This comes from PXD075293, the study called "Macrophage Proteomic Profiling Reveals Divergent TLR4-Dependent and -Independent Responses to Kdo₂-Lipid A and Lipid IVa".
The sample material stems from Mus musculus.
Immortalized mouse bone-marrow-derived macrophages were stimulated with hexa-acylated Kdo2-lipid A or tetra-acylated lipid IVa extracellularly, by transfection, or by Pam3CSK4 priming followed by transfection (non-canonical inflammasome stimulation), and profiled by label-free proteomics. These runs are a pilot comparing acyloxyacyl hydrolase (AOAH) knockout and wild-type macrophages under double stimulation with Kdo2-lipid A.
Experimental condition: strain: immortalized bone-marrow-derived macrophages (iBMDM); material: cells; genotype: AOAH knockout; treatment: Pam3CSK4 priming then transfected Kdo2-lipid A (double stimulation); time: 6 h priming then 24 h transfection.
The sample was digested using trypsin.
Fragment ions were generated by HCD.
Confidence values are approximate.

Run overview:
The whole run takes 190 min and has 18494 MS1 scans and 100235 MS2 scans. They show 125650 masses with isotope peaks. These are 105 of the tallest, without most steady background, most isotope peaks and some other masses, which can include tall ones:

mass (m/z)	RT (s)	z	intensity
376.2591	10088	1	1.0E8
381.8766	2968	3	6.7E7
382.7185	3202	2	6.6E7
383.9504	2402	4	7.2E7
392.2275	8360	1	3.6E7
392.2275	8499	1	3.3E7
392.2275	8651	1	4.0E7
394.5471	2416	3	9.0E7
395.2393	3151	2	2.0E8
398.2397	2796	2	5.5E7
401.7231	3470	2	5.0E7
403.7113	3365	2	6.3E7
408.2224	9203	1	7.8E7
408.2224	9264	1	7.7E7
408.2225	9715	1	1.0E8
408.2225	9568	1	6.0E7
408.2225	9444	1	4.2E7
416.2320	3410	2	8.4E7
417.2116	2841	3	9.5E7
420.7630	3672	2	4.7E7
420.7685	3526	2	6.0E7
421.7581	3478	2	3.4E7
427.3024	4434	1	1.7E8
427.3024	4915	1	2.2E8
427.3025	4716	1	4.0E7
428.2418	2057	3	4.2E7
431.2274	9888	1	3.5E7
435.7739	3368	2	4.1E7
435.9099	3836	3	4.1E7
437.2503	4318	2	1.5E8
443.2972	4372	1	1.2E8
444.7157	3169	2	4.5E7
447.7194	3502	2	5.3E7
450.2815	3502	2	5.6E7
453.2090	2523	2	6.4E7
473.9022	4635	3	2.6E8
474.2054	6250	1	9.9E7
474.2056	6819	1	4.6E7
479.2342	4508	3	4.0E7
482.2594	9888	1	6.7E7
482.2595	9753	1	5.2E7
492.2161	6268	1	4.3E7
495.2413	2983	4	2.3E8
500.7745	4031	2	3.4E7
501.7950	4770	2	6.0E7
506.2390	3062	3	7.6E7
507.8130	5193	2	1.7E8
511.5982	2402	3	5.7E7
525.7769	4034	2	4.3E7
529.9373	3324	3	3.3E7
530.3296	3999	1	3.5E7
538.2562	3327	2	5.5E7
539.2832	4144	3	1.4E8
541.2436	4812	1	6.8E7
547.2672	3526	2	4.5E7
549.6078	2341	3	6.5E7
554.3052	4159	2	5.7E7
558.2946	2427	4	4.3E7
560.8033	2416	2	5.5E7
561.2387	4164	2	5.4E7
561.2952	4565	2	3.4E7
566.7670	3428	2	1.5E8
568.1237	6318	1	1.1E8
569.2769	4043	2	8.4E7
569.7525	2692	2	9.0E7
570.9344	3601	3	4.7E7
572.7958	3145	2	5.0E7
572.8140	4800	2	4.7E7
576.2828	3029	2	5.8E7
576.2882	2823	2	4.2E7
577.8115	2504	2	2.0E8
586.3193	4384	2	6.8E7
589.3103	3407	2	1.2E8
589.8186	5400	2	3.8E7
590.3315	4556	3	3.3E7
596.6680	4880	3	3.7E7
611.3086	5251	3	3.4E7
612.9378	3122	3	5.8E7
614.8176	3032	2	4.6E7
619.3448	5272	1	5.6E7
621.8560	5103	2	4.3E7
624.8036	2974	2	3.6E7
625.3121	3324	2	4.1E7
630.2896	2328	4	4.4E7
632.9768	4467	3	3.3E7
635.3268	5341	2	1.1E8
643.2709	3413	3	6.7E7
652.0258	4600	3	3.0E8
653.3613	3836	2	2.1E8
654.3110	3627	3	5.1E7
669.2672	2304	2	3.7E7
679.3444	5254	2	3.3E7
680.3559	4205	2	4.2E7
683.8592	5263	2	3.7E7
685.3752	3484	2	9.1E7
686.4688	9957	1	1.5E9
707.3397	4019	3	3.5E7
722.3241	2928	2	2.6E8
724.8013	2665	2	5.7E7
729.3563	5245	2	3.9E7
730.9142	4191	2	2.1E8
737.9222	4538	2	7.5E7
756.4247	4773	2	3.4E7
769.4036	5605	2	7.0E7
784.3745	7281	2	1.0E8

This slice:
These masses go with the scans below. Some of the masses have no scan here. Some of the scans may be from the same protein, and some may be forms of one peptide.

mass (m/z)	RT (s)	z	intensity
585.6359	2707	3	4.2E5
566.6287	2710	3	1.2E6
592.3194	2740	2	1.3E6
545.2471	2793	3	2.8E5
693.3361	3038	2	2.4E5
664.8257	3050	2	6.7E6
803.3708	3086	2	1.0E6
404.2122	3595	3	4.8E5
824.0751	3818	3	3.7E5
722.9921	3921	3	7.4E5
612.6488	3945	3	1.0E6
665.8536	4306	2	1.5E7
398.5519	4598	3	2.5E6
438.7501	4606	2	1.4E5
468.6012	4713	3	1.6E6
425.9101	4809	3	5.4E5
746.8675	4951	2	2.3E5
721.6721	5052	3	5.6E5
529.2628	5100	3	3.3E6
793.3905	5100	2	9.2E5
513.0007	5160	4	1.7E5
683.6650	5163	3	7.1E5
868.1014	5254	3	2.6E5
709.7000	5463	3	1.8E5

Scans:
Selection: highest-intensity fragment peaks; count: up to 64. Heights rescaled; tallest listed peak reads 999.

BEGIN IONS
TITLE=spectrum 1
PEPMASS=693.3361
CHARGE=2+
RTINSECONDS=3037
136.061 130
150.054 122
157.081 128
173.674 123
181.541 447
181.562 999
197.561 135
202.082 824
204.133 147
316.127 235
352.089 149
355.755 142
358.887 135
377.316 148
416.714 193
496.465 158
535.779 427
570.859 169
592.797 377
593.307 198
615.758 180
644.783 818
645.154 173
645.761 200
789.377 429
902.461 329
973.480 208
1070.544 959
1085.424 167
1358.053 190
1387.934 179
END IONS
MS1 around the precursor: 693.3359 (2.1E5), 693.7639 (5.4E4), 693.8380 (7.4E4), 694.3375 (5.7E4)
Fragment annotation:
y1+ +K[Carbamidomethyl]	204.133
y6+	789.377
y7+ +L	902.461
y8+ +A	973.480
y9+ +P	1070.544
y9++	535.779
y10++ +N	592.797
b2+ +NS	202.082
b3+ +N	316.127
Peptide matches:
- NSNPALNDNLEK[Carbamidomethyl] (prob. 0.25)
- NSNPALNDNLE[Carbamidomethyl]K (prob. 0.10)
- NSNPALND[Carbamidomethyl]NLEK (prob. 0.05)
- other (prob. 0.60)
These differ only in where the modification sits.

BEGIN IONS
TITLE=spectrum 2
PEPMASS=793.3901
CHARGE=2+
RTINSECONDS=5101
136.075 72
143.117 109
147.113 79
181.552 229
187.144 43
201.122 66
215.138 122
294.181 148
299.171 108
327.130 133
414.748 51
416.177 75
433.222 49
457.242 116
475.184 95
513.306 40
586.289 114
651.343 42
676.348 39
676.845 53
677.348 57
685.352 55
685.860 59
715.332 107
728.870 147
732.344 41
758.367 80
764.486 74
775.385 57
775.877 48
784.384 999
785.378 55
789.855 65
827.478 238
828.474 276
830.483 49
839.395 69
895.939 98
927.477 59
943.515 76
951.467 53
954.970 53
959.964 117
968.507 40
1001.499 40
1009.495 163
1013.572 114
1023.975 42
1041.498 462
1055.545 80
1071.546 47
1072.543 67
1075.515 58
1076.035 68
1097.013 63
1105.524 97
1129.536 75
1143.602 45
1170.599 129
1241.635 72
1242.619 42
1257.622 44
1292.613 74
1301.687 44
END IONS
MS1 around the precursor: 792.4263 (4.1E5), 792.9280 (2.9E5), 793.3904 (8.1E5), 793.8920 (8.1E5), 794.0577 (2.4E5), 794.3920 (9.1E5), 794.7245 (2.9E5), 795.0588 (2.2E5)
Fragment annotation:
y1+ +K	147.113
y2+ +F	294.181
y3+ +Y	457.242
y4+ +E	586.289
y5+ +E	715.332
y7+ +VI	927.477
y9+ +KD	1170.599
y10+ +A	1241.635
y11++ +Q	685.352
y12++ +S	728.870
b4+	416.177
b7+ +KDV	758.367
b10+ +IEE	1129.536
b11+ +Y	1292.613
y11-H2O++	676.348
y11-NH3++	676.845
b3-H2O+	327.130
parent-H2O++	784.384
imm(Y)	136.075
y11-NH3++ 13C	677.348
y11++ 13C	685.860
Peptide matches:
- ESQAKDVIEEYFK (prob. 0.99)

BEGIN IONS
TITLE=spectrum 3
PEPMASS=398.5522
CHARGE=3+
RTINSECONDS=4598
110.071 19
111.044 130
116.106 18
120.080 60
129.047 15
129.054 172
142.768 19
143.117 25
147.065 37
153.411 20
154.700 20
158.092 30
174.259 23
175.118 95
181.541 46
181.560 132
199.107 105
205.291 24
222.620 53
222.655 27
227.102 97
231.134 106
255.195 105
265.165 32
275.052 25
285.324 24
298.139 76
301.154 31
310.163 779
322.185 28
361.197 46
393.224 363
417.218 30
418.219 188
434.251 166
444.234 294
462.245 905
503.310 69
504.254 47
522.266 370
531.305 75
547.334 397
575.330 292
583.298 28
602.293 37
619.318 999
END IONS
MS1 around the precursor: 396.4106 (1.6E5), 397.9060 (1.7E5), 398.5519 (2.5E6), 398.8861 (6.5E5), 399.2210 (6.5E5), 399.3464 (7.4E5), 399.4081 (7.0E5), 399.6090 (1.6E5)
Fragment annotation:
y1+ +R	175.118
y2+ +F	322.185
y3+ +A	393.224
y4+ +E	522.266
y5+ +P	619.318
y5++	310.163
b3+ +RGF	361.197
b4+ +T	462.245
b5+ +I	575.330
y1-NH3+	158.092
y4-H2O+	504.254
y5-NH3+	602.293
b4-H2O+	444.234
b4-H2O++	222.620
a4+	434.251
a5+	547.334
internal-PE-CO	199.107
internal-PE	227.102
internal-PEA	298.139
imm(F)	120.080
Peptide matches:
- RGFTIPEAFR (prob. 0.99)

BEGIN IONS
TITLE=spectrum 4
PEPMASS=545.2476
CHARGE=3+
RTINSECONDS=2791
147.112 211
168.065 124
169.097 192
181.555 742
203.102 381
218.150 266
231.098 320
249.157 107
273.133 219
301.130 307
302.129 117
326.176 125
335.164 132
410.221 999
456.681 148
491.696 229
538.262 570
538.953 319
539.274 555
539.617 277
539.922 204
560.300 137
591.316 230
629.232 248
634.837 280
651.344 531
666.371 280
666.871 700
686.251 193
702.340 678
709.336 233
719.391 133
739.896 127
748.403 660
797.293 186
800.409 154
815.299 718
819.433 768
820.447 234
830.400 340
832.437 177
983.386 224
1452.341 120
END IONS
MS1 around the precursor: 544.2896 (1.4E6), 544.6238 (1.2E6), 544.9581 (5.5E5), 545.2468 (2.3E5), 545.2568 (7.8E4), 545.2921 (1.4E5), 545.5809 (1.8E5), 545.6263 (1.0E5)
Fragment annotation:
y4+	538.262
y5+ +I	651.344
y5++	326.176
y7+ +PA	819.433
y7++	410.221
b5+	629.232
b6+ +G	686.251
b7+ +E	815.299
b8++ +P	456.681
b9+ +A	983.386
b7-H2O+	797.293
Peptide matches:
- HTM[Oxidation]NEGEPAIYAER (prob. 0.90)

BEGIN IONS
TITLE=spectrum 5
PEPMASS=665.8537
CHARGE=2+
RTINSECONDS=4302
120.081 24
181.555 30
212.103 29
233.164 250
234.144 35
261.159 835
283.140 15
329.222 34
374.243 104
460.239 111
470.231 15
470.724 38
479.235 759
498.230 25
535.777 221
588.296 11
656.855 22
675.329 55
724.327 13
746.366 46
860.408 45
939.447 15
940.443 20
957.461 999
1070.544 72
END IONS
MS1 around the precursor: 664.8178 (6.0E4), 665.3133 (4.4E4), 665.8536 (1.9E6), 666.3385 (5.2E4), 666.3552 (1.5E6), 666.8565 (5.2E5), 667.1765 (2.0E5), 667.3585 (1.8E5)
Fragment annotation:
y2+ +SK	234.144
y4+ +PE	460.239
y5+ +Q	588.296
y6+ +S	675.329
y7+ +A	746.366
y8+ +N	860.408
y9+ +P	957.461
y9++	479.235
y10+ +I	1070.544
y10++	535.777
b2+ +FL	261.159
b3+ +I	374.243
y9-H2O+	939.447
y9-NH3+	940.443
y9-H2O++	470.231
y9-NH3++	470.724
a2+	233.164
internal-PN	212.103
internal-PNA	283.140
internal-PNASQ	498.230
imm(F)	120.081
Peptide matches:
- FLIPNASQPESK (prob. 0.99)

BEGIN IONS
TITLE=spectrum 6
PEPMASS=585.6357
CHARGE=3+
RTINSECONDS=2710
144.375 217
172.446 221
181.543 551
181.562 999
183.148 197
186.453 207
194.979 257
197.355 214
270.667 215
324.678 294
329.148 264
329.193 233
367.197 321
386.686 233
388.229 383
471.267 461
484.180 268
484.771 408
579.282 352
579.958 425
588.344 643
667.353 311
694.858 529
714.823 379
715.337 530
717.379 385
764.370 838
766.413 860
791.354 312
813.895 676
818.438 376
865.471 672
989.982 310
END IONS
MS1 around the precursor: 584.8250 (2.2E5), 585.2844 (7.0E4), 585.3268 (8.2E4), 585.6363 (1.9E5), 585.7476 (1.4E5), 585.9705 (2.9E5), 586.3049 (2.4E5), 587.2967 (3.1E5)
Fragment annotation:
y3+ +YGK	367.197
y5+ +K[Carbamidomethyl]D	667.353
y6+ +V	766.413
y7+ +V	865.471
y12++	714.823
y13++ +V	764.370
y14++ +V	813.895
b7+	791.354
b12++	694.858
parent-NH3+++	579.958
Peptide matches:
- KVVGC[Carbamidomethyl]SC[Carbamidomethyl]VVVK[Carbamidomethyl]DYGK (prob. 0.50)
- KVVGC[Carbamidomethyl]SC[Carbamidomethyl]VVVKD[Carbamidomethyl]YGK (prob. 0.20)
- other (prob. 0.30)
These differ only in where the modification sits.

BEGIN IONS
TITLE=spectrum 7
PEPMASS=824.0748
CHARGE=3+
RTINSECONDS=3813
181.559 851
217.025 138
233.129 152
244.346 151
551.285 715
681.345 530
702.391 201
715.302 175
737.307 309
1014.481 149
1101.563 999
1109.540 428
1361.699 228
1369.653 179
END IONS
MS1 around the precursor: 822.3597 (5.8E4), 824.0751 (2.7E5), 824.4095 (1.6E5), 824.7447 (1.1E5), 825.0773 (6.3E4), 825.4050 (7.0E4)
Fragment annotation:
y6+	702.391
y10+	1101.563
y10++	551.285
y12+ +PY	1361.699
y12++	681.345
b11+	1109.540
b13+ +PY	1369.653
Peptide matches:
- TGKPEAQGGPWPYPSSQTQQAVR (prob. 0.60)
- other (prob. 0.40)

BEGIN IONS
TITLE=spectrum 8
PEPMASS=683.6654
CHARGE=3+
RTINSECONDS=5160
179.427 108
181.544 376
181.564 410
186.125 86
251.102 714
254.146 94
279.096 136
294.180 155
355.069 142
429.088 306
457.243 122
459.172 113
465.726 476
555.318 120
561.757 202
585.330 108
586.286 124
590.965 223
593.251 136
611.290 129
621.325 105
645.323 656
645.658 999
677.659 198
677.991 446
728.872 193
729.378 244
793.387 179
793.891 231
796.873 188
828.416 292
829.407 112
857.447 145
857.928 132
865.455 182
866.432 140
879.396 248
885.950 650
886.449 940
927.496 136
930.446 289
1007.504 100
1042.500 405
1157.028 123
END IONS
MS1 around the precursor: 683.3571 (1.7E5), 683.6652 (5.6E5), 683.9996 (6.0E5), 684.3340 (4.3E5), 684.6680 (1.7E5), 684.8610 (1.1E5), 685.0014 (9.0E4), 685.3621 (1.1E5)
Relative to scan 2, this peptide measures about 463.21 Da heavier. Recurring here: that scan's y2+, y3+, y4+, y7+ and y12++. Moved by the same mass: scan 2's b4+ to 879.396 (b8+ here).
Fragment annotation:
y2+ +FK	294.180
y3+ +Y	457.243
y4+ +E	586.286
y6+ +IE	828.416
y7+ +V	927.496
y8+ +D	1042.500
y10++ +AK	621.325
y12++ +SQ	728.872
y13++ +E	793.387
y14++ +K	857.447
y15++ +G	885.950
y15+++	590.965
y16+++ +Y	645.323
b2+ +DY	279.096
b5+ +GKE	593.251
b8+ +SQA	879.396
b10++ +KD	561.757
b11++ +V	611.290
b14++ +IEE	796.873
a2+	251.102
parent-H2O+++	677.659
parent-NH3+++	677.991
internal-GK	186.125
y16+++ 13C	645.658
y12++ 13C	729.378
y13++ 13C	793.891
y15++ 13C	886.449
Peptide matches:
- DYGKESQAKDVIEEYFK (prob. 0.99)

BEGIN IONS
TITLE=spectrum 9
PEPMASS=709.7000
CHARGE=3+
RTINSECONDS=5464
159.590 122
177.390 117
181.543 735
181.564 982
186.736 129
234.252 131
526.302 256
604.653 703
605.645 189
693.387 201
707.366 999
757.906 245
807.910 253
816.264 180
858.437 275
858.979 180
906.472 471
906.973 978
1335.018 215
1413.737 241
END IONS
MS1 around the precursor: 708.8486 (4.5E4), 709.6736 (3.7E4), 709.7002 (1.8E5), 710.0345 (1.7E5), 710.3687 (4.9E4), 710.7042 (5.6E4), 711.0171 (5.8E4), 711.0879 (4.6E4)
Fragment annotation: -
Peptide matches: not identified

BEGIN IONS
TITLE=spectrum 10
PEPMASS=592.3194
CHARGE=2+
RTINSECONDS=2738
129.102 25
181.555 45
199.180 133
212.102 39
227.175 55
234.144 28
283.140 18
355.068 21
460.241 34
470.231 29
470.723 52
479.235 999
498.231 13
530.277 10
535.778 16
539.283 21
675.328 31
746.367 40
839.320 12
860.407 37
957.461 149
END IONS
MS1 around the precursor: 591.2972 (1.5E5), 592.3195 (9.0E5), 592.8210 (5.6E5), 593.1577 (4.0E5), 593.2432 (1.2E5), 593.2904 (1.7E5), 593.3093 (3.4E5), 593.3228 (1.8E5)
Relative to scan 5, the neutral mass is about 147.07 Da lighter. The peaks in common include scan 5's y2+, y4+, y6+, y7+, y8+, y9+, y9++ and y10++. Shifted by that mass: that scan's b3+ to 227.175 (b2+ here).
Fragment annotation:
y2+ +SK	234.144
y4+ +PE	460.241
y6+ +SQ	675.328
y7+ +A	746.367
y8+ +N	860.407
y9+ +P	957.461
y9++	479.235
y10++ +I	535.778
b2+ +LI	227.175
y1-H2O+	129.102
y9-H2O++	470.231
y9-NH3++	470.723
a2+	199.180
internal-PN	212.102
internal-PNA	283.140
internal-PNASQ	498.231
Peptide matches:
- LIPNASQPESK (prob. 0.99)

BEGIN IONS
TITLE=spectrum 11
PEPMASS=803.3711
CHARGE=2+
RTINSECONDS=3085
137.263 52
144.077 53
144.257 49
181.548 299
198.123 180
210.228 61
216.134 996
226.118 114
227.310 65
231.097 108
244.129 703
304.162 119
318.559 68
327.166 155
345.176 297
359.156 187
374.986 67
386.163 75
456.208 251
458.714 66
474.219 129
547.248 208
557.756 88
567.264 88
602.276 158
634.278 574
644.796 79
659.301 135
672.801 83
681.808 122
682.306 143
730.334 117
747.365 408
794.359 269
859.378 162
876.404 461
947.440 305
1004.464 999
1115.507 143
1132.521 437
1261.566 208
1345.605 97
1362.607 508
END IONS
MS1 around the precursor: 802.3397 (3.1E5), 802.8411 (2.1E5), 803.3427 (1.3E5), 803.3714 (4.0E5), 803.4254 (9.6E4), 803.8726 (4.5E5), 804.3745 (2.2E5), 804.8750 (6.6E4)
Fragment annotation:
y2+ +ER	304.162
y4+ +NE	547.248
y5+ +S	634.278
y6+ +L	747.365
y7+ +E	876.404
y8+ +A	947.440
y9+ +G	1004.464
y10+ +Q	1132.521
y11+ +E	1261.566
y12+ +T	1362.607
y12++	681.808
b2+ +[Carbamidomethyl]-SV	244.129
b3+ +T	345.176
b4+ +E	474.219
b5+ +Q	602.276
b6+ +G	659.301
b7+ +A	730.334
b8+ +E	859.378
y10-H2O++	557.756
y12-H2O++	672.801
b2-H2O+	226.118
b3-H2O+	327.166
b4-H2O+	456.208
a2+	216.134
parent-H2O++	794.359
internal-TE	231.097
internal-TEQ	359.156
internal-EQGA	386.163
y12++ 13C	682.306
Peptide matches:
- [Carbamidomethyl]-SVTEQGAELSNEER (prob. 0.70)
- other (prob. 0.30)

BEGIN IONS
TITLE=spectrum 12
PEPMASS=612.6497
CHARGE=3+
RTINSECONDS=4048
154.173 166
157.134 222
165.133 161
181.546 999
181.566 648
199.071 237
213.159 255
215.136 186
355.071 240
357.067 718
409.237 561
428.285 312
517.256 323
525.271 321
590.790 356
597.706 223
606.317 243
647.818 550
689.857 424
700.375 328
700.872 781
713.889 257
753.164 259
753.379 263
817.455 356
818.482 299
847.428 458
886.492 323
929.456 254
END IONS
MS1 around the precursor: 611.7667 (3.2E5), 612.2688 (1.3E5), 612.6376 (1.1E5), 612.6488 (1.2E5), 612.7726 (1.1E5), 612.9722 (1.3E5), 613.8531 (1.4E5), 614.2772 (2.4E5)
Fragment annotation: -
Peptide matches: unassigned

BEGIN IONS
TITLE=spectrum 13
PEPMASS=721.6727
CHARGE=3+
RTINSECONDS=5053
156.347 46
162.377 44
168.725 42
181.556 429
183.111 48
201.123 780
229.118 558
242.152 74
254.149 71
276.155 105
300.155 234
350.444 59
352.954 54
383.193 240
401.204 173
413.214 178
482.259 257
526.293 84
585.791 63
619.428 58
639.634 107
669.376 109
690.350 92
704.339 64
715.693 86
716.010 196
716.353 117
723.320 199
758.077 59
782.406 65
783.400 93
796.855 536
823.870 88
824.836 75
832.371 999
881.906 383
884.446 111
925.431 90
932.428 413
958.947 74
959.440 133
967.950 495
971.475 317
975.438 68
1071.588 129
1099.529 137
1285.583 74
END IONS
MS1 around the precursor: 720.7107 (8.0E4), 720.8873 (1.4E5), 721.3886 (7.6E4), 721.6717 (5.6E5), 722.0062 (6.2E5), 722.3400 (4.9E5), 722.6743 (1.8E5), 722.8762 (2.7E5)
Fragment annotation:
y2+ +EK	276.155
y3+ +H	413.214
y4+ +I	526.293
y6+ +QE	783.400
y7+ +T	884.446
y8+ +S	971.475
y9+ +Q	1099.529
y10++ +A	585.791
y12++ +C[Carbamidomethyl]D	723.320
y13++ +F	796.855
y14++ +A	832.371
y15++ +V	881.906
y16++ +T	932.428
y17++ +A	967.950
b2+ +DL	229.118
b3+ +A	300.155
b4+ +T	401.204
y17-H2O++	958.947
y17-NH3++	959.440
b4-H2O+	383.193
b5-H2O+	482.259
a2+	201.123
Peptide matches:
- DLATVAFC[Carbamidomethyl]DAQSTQEIHEK (prob. 0.99)

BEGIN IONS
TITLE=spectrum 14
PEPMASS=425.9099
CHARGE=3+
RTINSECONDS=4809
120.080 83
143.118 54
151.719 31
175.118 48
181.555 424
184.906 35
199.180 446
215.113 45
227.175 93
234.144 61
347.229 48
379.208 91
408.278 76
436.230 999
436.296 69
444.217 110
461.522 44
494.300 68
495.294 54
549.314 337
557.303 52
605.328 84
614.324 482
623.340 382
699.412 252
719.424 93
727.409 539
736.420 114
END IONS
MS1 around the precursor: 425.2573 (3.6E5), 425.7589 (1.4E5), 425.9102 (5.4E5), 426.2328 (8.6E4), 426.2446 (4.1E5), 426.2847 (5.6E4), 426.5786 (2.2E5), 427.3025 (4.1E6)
Fragment annotation:
y1+ +R	175.118
y3+ +FG	379.208
y4+ +G	436.230
y5+ +I	549.314
y7+ +GL	719.424
b4+	444.217
b5+ +L	557.303
b6+ +G	614.324
b7+ +L	727.409
y2-NH3+	215.113
a7+	699.412
internal-LI-CO	199.180
internal-LI	227.175
imm(F)	120.080
Peptide matches:
- RGETLGLIGFGR (prob. 0.99)

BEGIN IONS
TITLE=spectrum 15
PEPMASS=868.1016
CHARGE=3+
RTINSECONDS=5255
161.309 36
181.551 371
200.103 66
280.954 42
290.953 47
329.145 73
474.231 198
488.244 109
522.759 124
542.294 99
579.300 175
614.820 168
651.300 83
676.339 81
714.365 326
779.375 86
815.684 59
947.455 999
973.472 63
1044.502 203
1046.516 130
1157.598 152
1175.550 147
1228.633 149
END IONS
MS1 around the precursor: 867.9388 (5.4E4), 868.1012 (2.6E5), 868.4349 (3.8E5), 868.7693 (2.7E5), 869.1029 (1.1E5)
Fragment annotation:
y4+	488.244
y5+ +Y	651.300
y6+ +Q	779.375
y8+ +PA	947.455
y8++	474.231
y9+ +V	1046.516
y10+ +E	1175.550
b9+	676.339
b12+ +PAE	973.472
b13+ +A	1044.502
b14+ +L	1157.598
b15+ +A	1228.633
internal-AQ	200.103
internal-QAE	329.145
Peptide matches:
- GPAPAGGPAPAEALAQAEVPAQYPSER (prob. 0.90)

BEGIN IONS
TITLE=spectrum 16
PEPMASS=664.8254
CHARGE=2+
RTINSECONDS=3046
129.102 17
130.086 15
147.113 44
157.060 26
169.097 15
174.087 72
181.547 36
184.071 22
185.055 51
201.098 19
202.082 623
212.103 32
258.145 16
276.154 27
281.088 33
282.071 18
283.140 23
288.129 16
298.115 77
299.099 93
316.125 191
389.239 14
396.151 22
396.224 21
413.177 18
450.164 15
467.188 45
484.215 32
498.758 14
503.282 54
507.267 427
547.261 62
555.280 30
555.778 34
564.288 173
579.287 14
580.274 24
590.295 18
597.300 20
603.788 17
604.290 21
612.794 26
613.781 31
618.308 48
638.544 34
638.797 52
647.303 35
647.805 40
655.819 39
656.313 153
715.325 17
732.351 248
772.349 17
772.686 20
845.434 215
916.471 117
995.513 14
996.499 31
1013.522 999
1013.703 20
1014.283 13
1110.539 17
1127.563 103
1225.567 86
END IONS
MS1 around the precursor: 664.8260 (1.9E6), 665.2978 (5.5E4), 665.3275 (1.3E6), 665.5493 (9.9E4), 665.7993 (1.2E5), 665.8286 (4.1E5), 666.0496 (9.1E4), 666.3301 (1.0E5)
Fragment annotation:
y1+ +K	147.113
y2+ +E	276.154
y3+ +L	389.239
y4+ +N	503.282
y5+ +D	618.308
y6+ +N	732.351
y7+ +L	845.434
y8+ +A	916.471
y9+ +P	1013.522
y9++	507.267
y10+ +N	1127.563
y10++	564.288
b2+ +NS	202.082
b3+ +N	316.125
b4+ +P	413.177
b5+ +A	484.215
b6+ +L	597.300
y1-H2O+	129.102
y1-NH3+	130.086
y2-H2O+	258.145
y6-NH3+	715.325
y9-H2O+	995.513
y9-NH3+	996.499
y9-NH3++	498.758
y10-NH3+	1110.539
y10-H2O++	555.280
y10-NH3++	555.778
b2-H2O+	184.071
b2-NH3+	185.055
b3-H2O+	298.115
b3-NH3+	299.099
b4-NH3+	396.151
b5-NH3+	467.188
b6-H2O+	579.287
b6-NH3+	580.274
a2+	174.087
a3+	288.129
parent-H2O++	655.819
parent-NH3++	656.313
internal-PA	169.097
internal-NP	212.103
internal-NPA	283.140
internal-NPAL	396.224
Peptide matches:
- NSNPALNDNLEK (prob. 0.99)

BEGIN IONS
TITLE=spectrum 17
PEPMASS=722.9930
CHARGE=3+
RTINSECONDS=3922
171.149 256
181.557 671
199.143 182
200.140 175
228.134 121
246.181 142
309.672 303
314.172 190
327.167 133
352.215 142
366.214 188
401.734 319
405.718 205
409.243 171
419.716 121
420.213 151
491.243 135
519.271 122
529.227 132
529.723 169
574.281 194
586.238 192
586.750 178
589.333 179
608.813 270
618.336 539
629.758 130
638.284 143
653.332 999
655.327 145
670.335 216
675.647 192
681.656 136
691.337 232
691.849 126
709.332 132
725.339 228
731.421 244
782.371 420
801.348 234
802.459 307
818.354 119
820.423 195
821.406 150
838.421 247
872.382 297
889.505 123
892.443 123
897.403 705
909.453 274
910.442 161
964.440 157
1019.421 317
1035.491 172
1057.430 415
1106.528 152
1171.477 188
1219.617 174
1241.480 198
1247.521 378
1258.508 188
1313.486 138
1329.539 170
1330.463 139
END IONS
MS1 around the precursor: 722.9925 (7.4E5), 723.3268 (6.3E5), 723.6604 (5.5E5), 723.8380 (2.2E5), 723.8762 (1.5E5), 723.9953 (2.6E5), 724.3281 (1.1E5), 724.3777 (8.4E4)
Fragment annotation:
y2+ +VK	246.181
y3+ +Y	409.243
y5+ +PM[Oxidation]	653.332
y5++	327.167
y6+ +E	782.371
y7+ +D	897.403
y8+ +C[Carbamidomethyl]	1057.430
y8++	529.227
y9+ +N	1171.477
y9++	586.238
y10+ +S	1258.508
y10++	629.758
y11+ +A	1329.539
b6+	725.339
b7+ +L	838.421
b7++	419.716
b8+ +A	909.453
y5-CH4SO+	589.333
y10-NH3+	1241.480
b7-H2O+	820.423
b7-NH3+	821.406
b8-NH3+	892.443
Peptide matches:
- QAH[Oxidation]LC[Carbamidomethyl]VLASNC[Carbamidomethyl]DEPM[Oxidation]YVK (prob. 0.60)
- QAH[Oxidation]LC[Carbamidomethyl]VLASNC[Carbamidomethyl]DEP[Oxidation]MYVK (prob. 0.05)
- other (prob. 0.35)
These differ only in where the modification sits.

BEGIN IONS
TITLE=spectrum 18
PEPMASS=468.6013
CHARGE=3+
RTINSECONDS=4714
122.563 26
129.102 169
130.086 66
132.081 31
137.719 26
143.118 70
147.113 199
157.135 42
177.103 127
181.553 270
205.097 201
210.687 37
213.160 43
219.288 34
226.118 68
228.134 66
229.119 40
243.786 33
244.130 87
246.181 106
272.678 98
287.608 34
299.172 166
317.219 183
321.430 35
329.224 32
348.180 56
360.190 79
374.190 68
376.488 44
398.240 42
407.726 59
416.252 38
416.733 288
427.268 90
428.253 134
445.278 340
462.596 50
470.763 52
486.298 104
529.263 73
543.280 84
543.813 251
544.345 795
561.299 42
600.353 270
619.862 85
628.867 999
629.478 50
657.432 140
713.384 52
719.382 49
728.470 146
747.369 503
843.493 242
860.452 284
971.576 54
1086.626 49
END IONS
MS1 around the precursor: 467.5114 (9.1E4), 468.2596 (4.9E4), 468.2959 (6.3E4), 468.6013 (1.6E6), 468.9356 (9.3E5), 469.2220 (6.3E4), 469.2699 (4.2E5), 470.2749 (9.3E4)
Fragment annotation:
y1+ +K	147.113
y4+ +LGQ	445.278
y5+ +V	544.345
y5++	272.678
y6+ +L	657.432
y6++	329.224
b7+	747.369
b8+ +L	860.452
y1-H2O+	129.102
y1-NH3+	130.086
y4-H2O+	427.268
y4-NH3+	428.253
parent-H2O+++	462.596
internal-LGQ	299.172
internal-VLGQ	398.240
Peptide matches:
- SFSQLSPLVLGQK (prob. 0.90)

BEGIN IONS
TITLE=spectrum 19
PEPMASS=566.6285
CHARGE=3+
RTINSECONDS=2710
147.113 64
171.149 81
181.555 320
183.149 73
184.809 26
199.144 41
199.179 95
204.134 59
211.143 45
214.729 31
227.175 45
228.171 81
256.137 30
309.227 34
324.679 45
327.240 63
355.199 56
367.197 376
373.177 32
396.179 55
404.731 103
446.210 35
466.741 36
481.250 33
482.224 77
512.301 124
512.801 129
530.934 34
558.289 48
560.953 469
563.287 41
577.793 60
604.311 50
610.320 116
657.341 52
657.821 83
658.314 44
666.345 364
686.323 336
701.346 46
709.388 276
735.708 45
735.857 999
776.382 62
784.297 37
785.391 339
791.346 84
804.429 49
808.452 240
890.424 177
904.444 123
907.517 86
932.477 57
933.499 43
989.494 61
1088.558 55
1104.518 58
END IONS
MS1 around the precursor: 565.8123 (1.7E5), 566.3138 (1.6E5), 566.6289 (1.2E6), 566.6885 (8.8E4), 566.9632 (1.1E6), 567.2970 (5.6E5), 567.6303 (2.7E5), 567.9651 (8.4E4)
Fragment annotation:
y1+ +K	147.113
y2+ +G	204.134
y3+ +Y	367.197
y4+ +D	482.224
y5+ +K	610.320
y6+ +V	709.388
y6++	355.199
y7+ +V	808.452
y7++	404.731
y8+ +V	907.517
y10++ +SC[Carbamidomethyl]	577.793
y11++ +C[Carbamidomethyl]	657.821
y12++ +G	686.323
y13++ +V	735.857
y14++ +V	785.391
b2+ +KV	228.171
b3+ +V	327.240
b7+	791.346
b7++	396.179
b8+ +V	890.424
b9+ +V	989.494
b10+ +V	1088.558
b12++ +KD	666.345
b14++ +YG	776.382
b2-NH3+	211.143
b3-H2O+	309.227
b12-H2O++	657.341
parent-NH3+++	560.953
internal-VV-CO	171.149
internal-VV	199.144
Peptide matches:
- KVVGC[Carbamidomethyl]SC[Carbamidomethyl]VVVKDYGK (prob. 0.99)

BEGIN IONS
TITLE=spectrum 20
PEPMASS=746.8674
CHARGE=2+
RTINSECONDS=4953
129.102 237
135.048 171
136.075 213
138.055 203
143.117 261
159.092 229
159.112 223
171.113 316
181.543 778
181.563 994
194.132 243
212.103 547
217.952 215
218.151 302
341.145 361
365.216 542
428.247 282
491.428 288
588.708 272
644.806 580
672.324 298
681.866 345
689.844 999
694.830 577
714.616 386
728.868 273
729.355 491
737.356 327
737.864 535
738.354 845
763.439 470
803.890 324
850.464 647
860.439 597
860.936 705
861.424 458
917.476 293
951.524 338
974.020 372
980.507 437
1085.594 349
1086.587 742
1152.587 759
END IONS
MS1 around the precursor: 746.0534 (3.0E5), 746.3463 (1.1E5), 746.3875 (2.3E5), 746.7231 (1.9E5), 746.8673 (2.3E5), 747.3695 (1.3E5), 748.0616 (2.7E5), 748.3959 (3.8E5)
Fragment annotation:
y2+ +AK	218.151
y3+ +F	365.216
y7+	763.439
y8+ +S	850.464
y11+ +SNT	1152.587
y13++ +PE	689.844
b2+ +NP	212.103
b3+ +E	341.145
y1-H2O+	129.102
parent-H2O++	737.864
parent-NH3++	738.354
Peptide matches:
- NPESNTSGLDIFAK (prob. 0.99)

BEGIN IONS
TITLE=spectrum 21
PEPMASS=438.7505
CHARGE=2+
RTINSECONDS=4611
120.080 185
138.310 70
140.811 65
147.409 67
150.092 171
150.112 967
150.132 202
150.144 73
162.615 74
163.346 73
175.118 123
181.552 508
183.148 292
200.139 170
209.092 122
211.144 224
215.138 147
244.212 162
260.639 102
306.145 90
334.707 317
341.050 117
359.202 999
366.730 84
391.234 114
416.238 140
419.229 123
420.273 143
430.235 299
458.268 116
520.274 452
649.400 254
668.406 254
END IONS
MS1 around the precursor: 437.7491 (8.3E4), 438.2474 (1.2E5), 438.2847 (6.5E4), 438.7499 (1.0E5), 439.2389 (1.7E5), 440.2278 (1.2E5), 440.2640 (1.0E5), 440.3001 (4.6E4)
Fragment annotation:
y1+ +R	175.118
y3+ +PS	359.202
y4+ +V	458.268
y6+ +PL	668.406
y6++	334.707
b2+ +[Gln->pyro-Glu]-QP	209.092
b3+ +P	306.145
b4+ +L	419.229
a4+	391.234
parent-NH3++	430.235
Peptide matches:
- [Gln->pyro-Glu]-QPPLVPSR (prob. 0.99)

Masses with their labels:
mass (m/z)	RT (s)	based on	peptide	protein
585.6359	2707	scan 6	KVVGC[Carbamidomethyl]SC[Carbamidomethyl]VVVK[Carbamidomethyl]DYGK (uncertain)	Rps12, if the peptide is right
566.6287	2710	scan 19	KVVGC[Carbamidomethyl]SC[Carbamidomethyl]VVVKDYGK	Rps12
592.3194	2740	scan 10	LIPNASQPESK	Ywhaz
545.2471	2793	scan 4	HTM[Oxidation]NEGEPAIYAER	a variant or close relative of Tes
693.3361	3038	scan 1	NSNPALNDNLEK[Carbamidomethyl] (only a guess)	Clic1, if the peptide is right
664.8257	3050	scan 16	NSNPALNDNLEK	Clic1
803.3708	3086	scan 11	[Carbamidomethyl]-SVTEQGAELSNEER (uncertain)	Ywhaz, if the peptide is right
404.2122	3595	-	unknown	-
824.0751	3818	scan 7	TGKPEAQGGPWPYPSSQTQQAVR (uncertain)	Dab2, if the peptide is right
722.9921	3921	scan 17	QAH[Oxidation]LC[Carbamidomethyl]VLASNC[Carbamidomethyl]DEPM[Oxidation]YVK (uncertain)	Rps12, if the peptide is right
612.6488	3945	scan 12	unknown	-
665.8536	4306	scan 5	FLIPNASQPESK	Ywhaz
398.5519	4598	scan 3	RGFTIPEAFR	Clic1
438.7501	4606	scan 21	[Gln->pyro-Glu]-QPPLVPSR	Dab2
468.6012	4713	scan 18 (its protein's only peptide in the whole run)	SFSQLSPLVLGQK	Prdm8 (rests on one peptide)
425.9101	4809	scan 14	RGETLGLIGFGR	Ctbp2
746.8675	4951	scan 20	NPESNTSGLDIFAK	Clic1
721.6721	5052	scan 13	DLATVAFC[Carbamidomethyl]DAQSTQEIHEK	Ctbp2
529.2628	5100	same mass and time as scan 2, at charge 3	ESQAKDVIEEYFK	Rps12
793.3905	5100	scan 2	ESQAKDVIEEYFK	Rps12
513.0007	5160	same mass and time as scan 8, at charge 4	DYGKESQAKDVIEEYFK	Rps12
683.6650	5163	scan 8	DYGKESQAKDVIEEYFK	Rps12
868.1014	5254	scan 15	GPAPAGGPAPAEALAQAEVPAQYPSER	Nisch
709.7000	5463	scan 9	unknown	-

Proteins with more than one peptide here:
- Scans 2, 8 and 19: 3 peptides of Small ribosomal subunit protein eS12 (Rps12, P63323). These scans cover residues 102-129 of its 132 residues. Scans 6 and 17 may belong here too.
- Scans 3, 16 and 20: 3 peptides of Chloride intracellular channel protein 1 (Clic1, Q9Z1Q5). These scans cover residues 100-113, 120-131 and 195-204 of its 241 residues. Scan 1 may belong here too.
- Scans 5 and 10: 2 peptides of 14-3-3 protein zeta/delta (Ywhaz, P63101). These scans cover residues 104-115 of its 245 residues. Scan 11 may belong here too.
- Scans 13 and 14: 2 peptides of C-terminal-binding protein 2 (Ctbp2, P56546). These scans cover residues 53-71 and 179-190 of its 445 residues.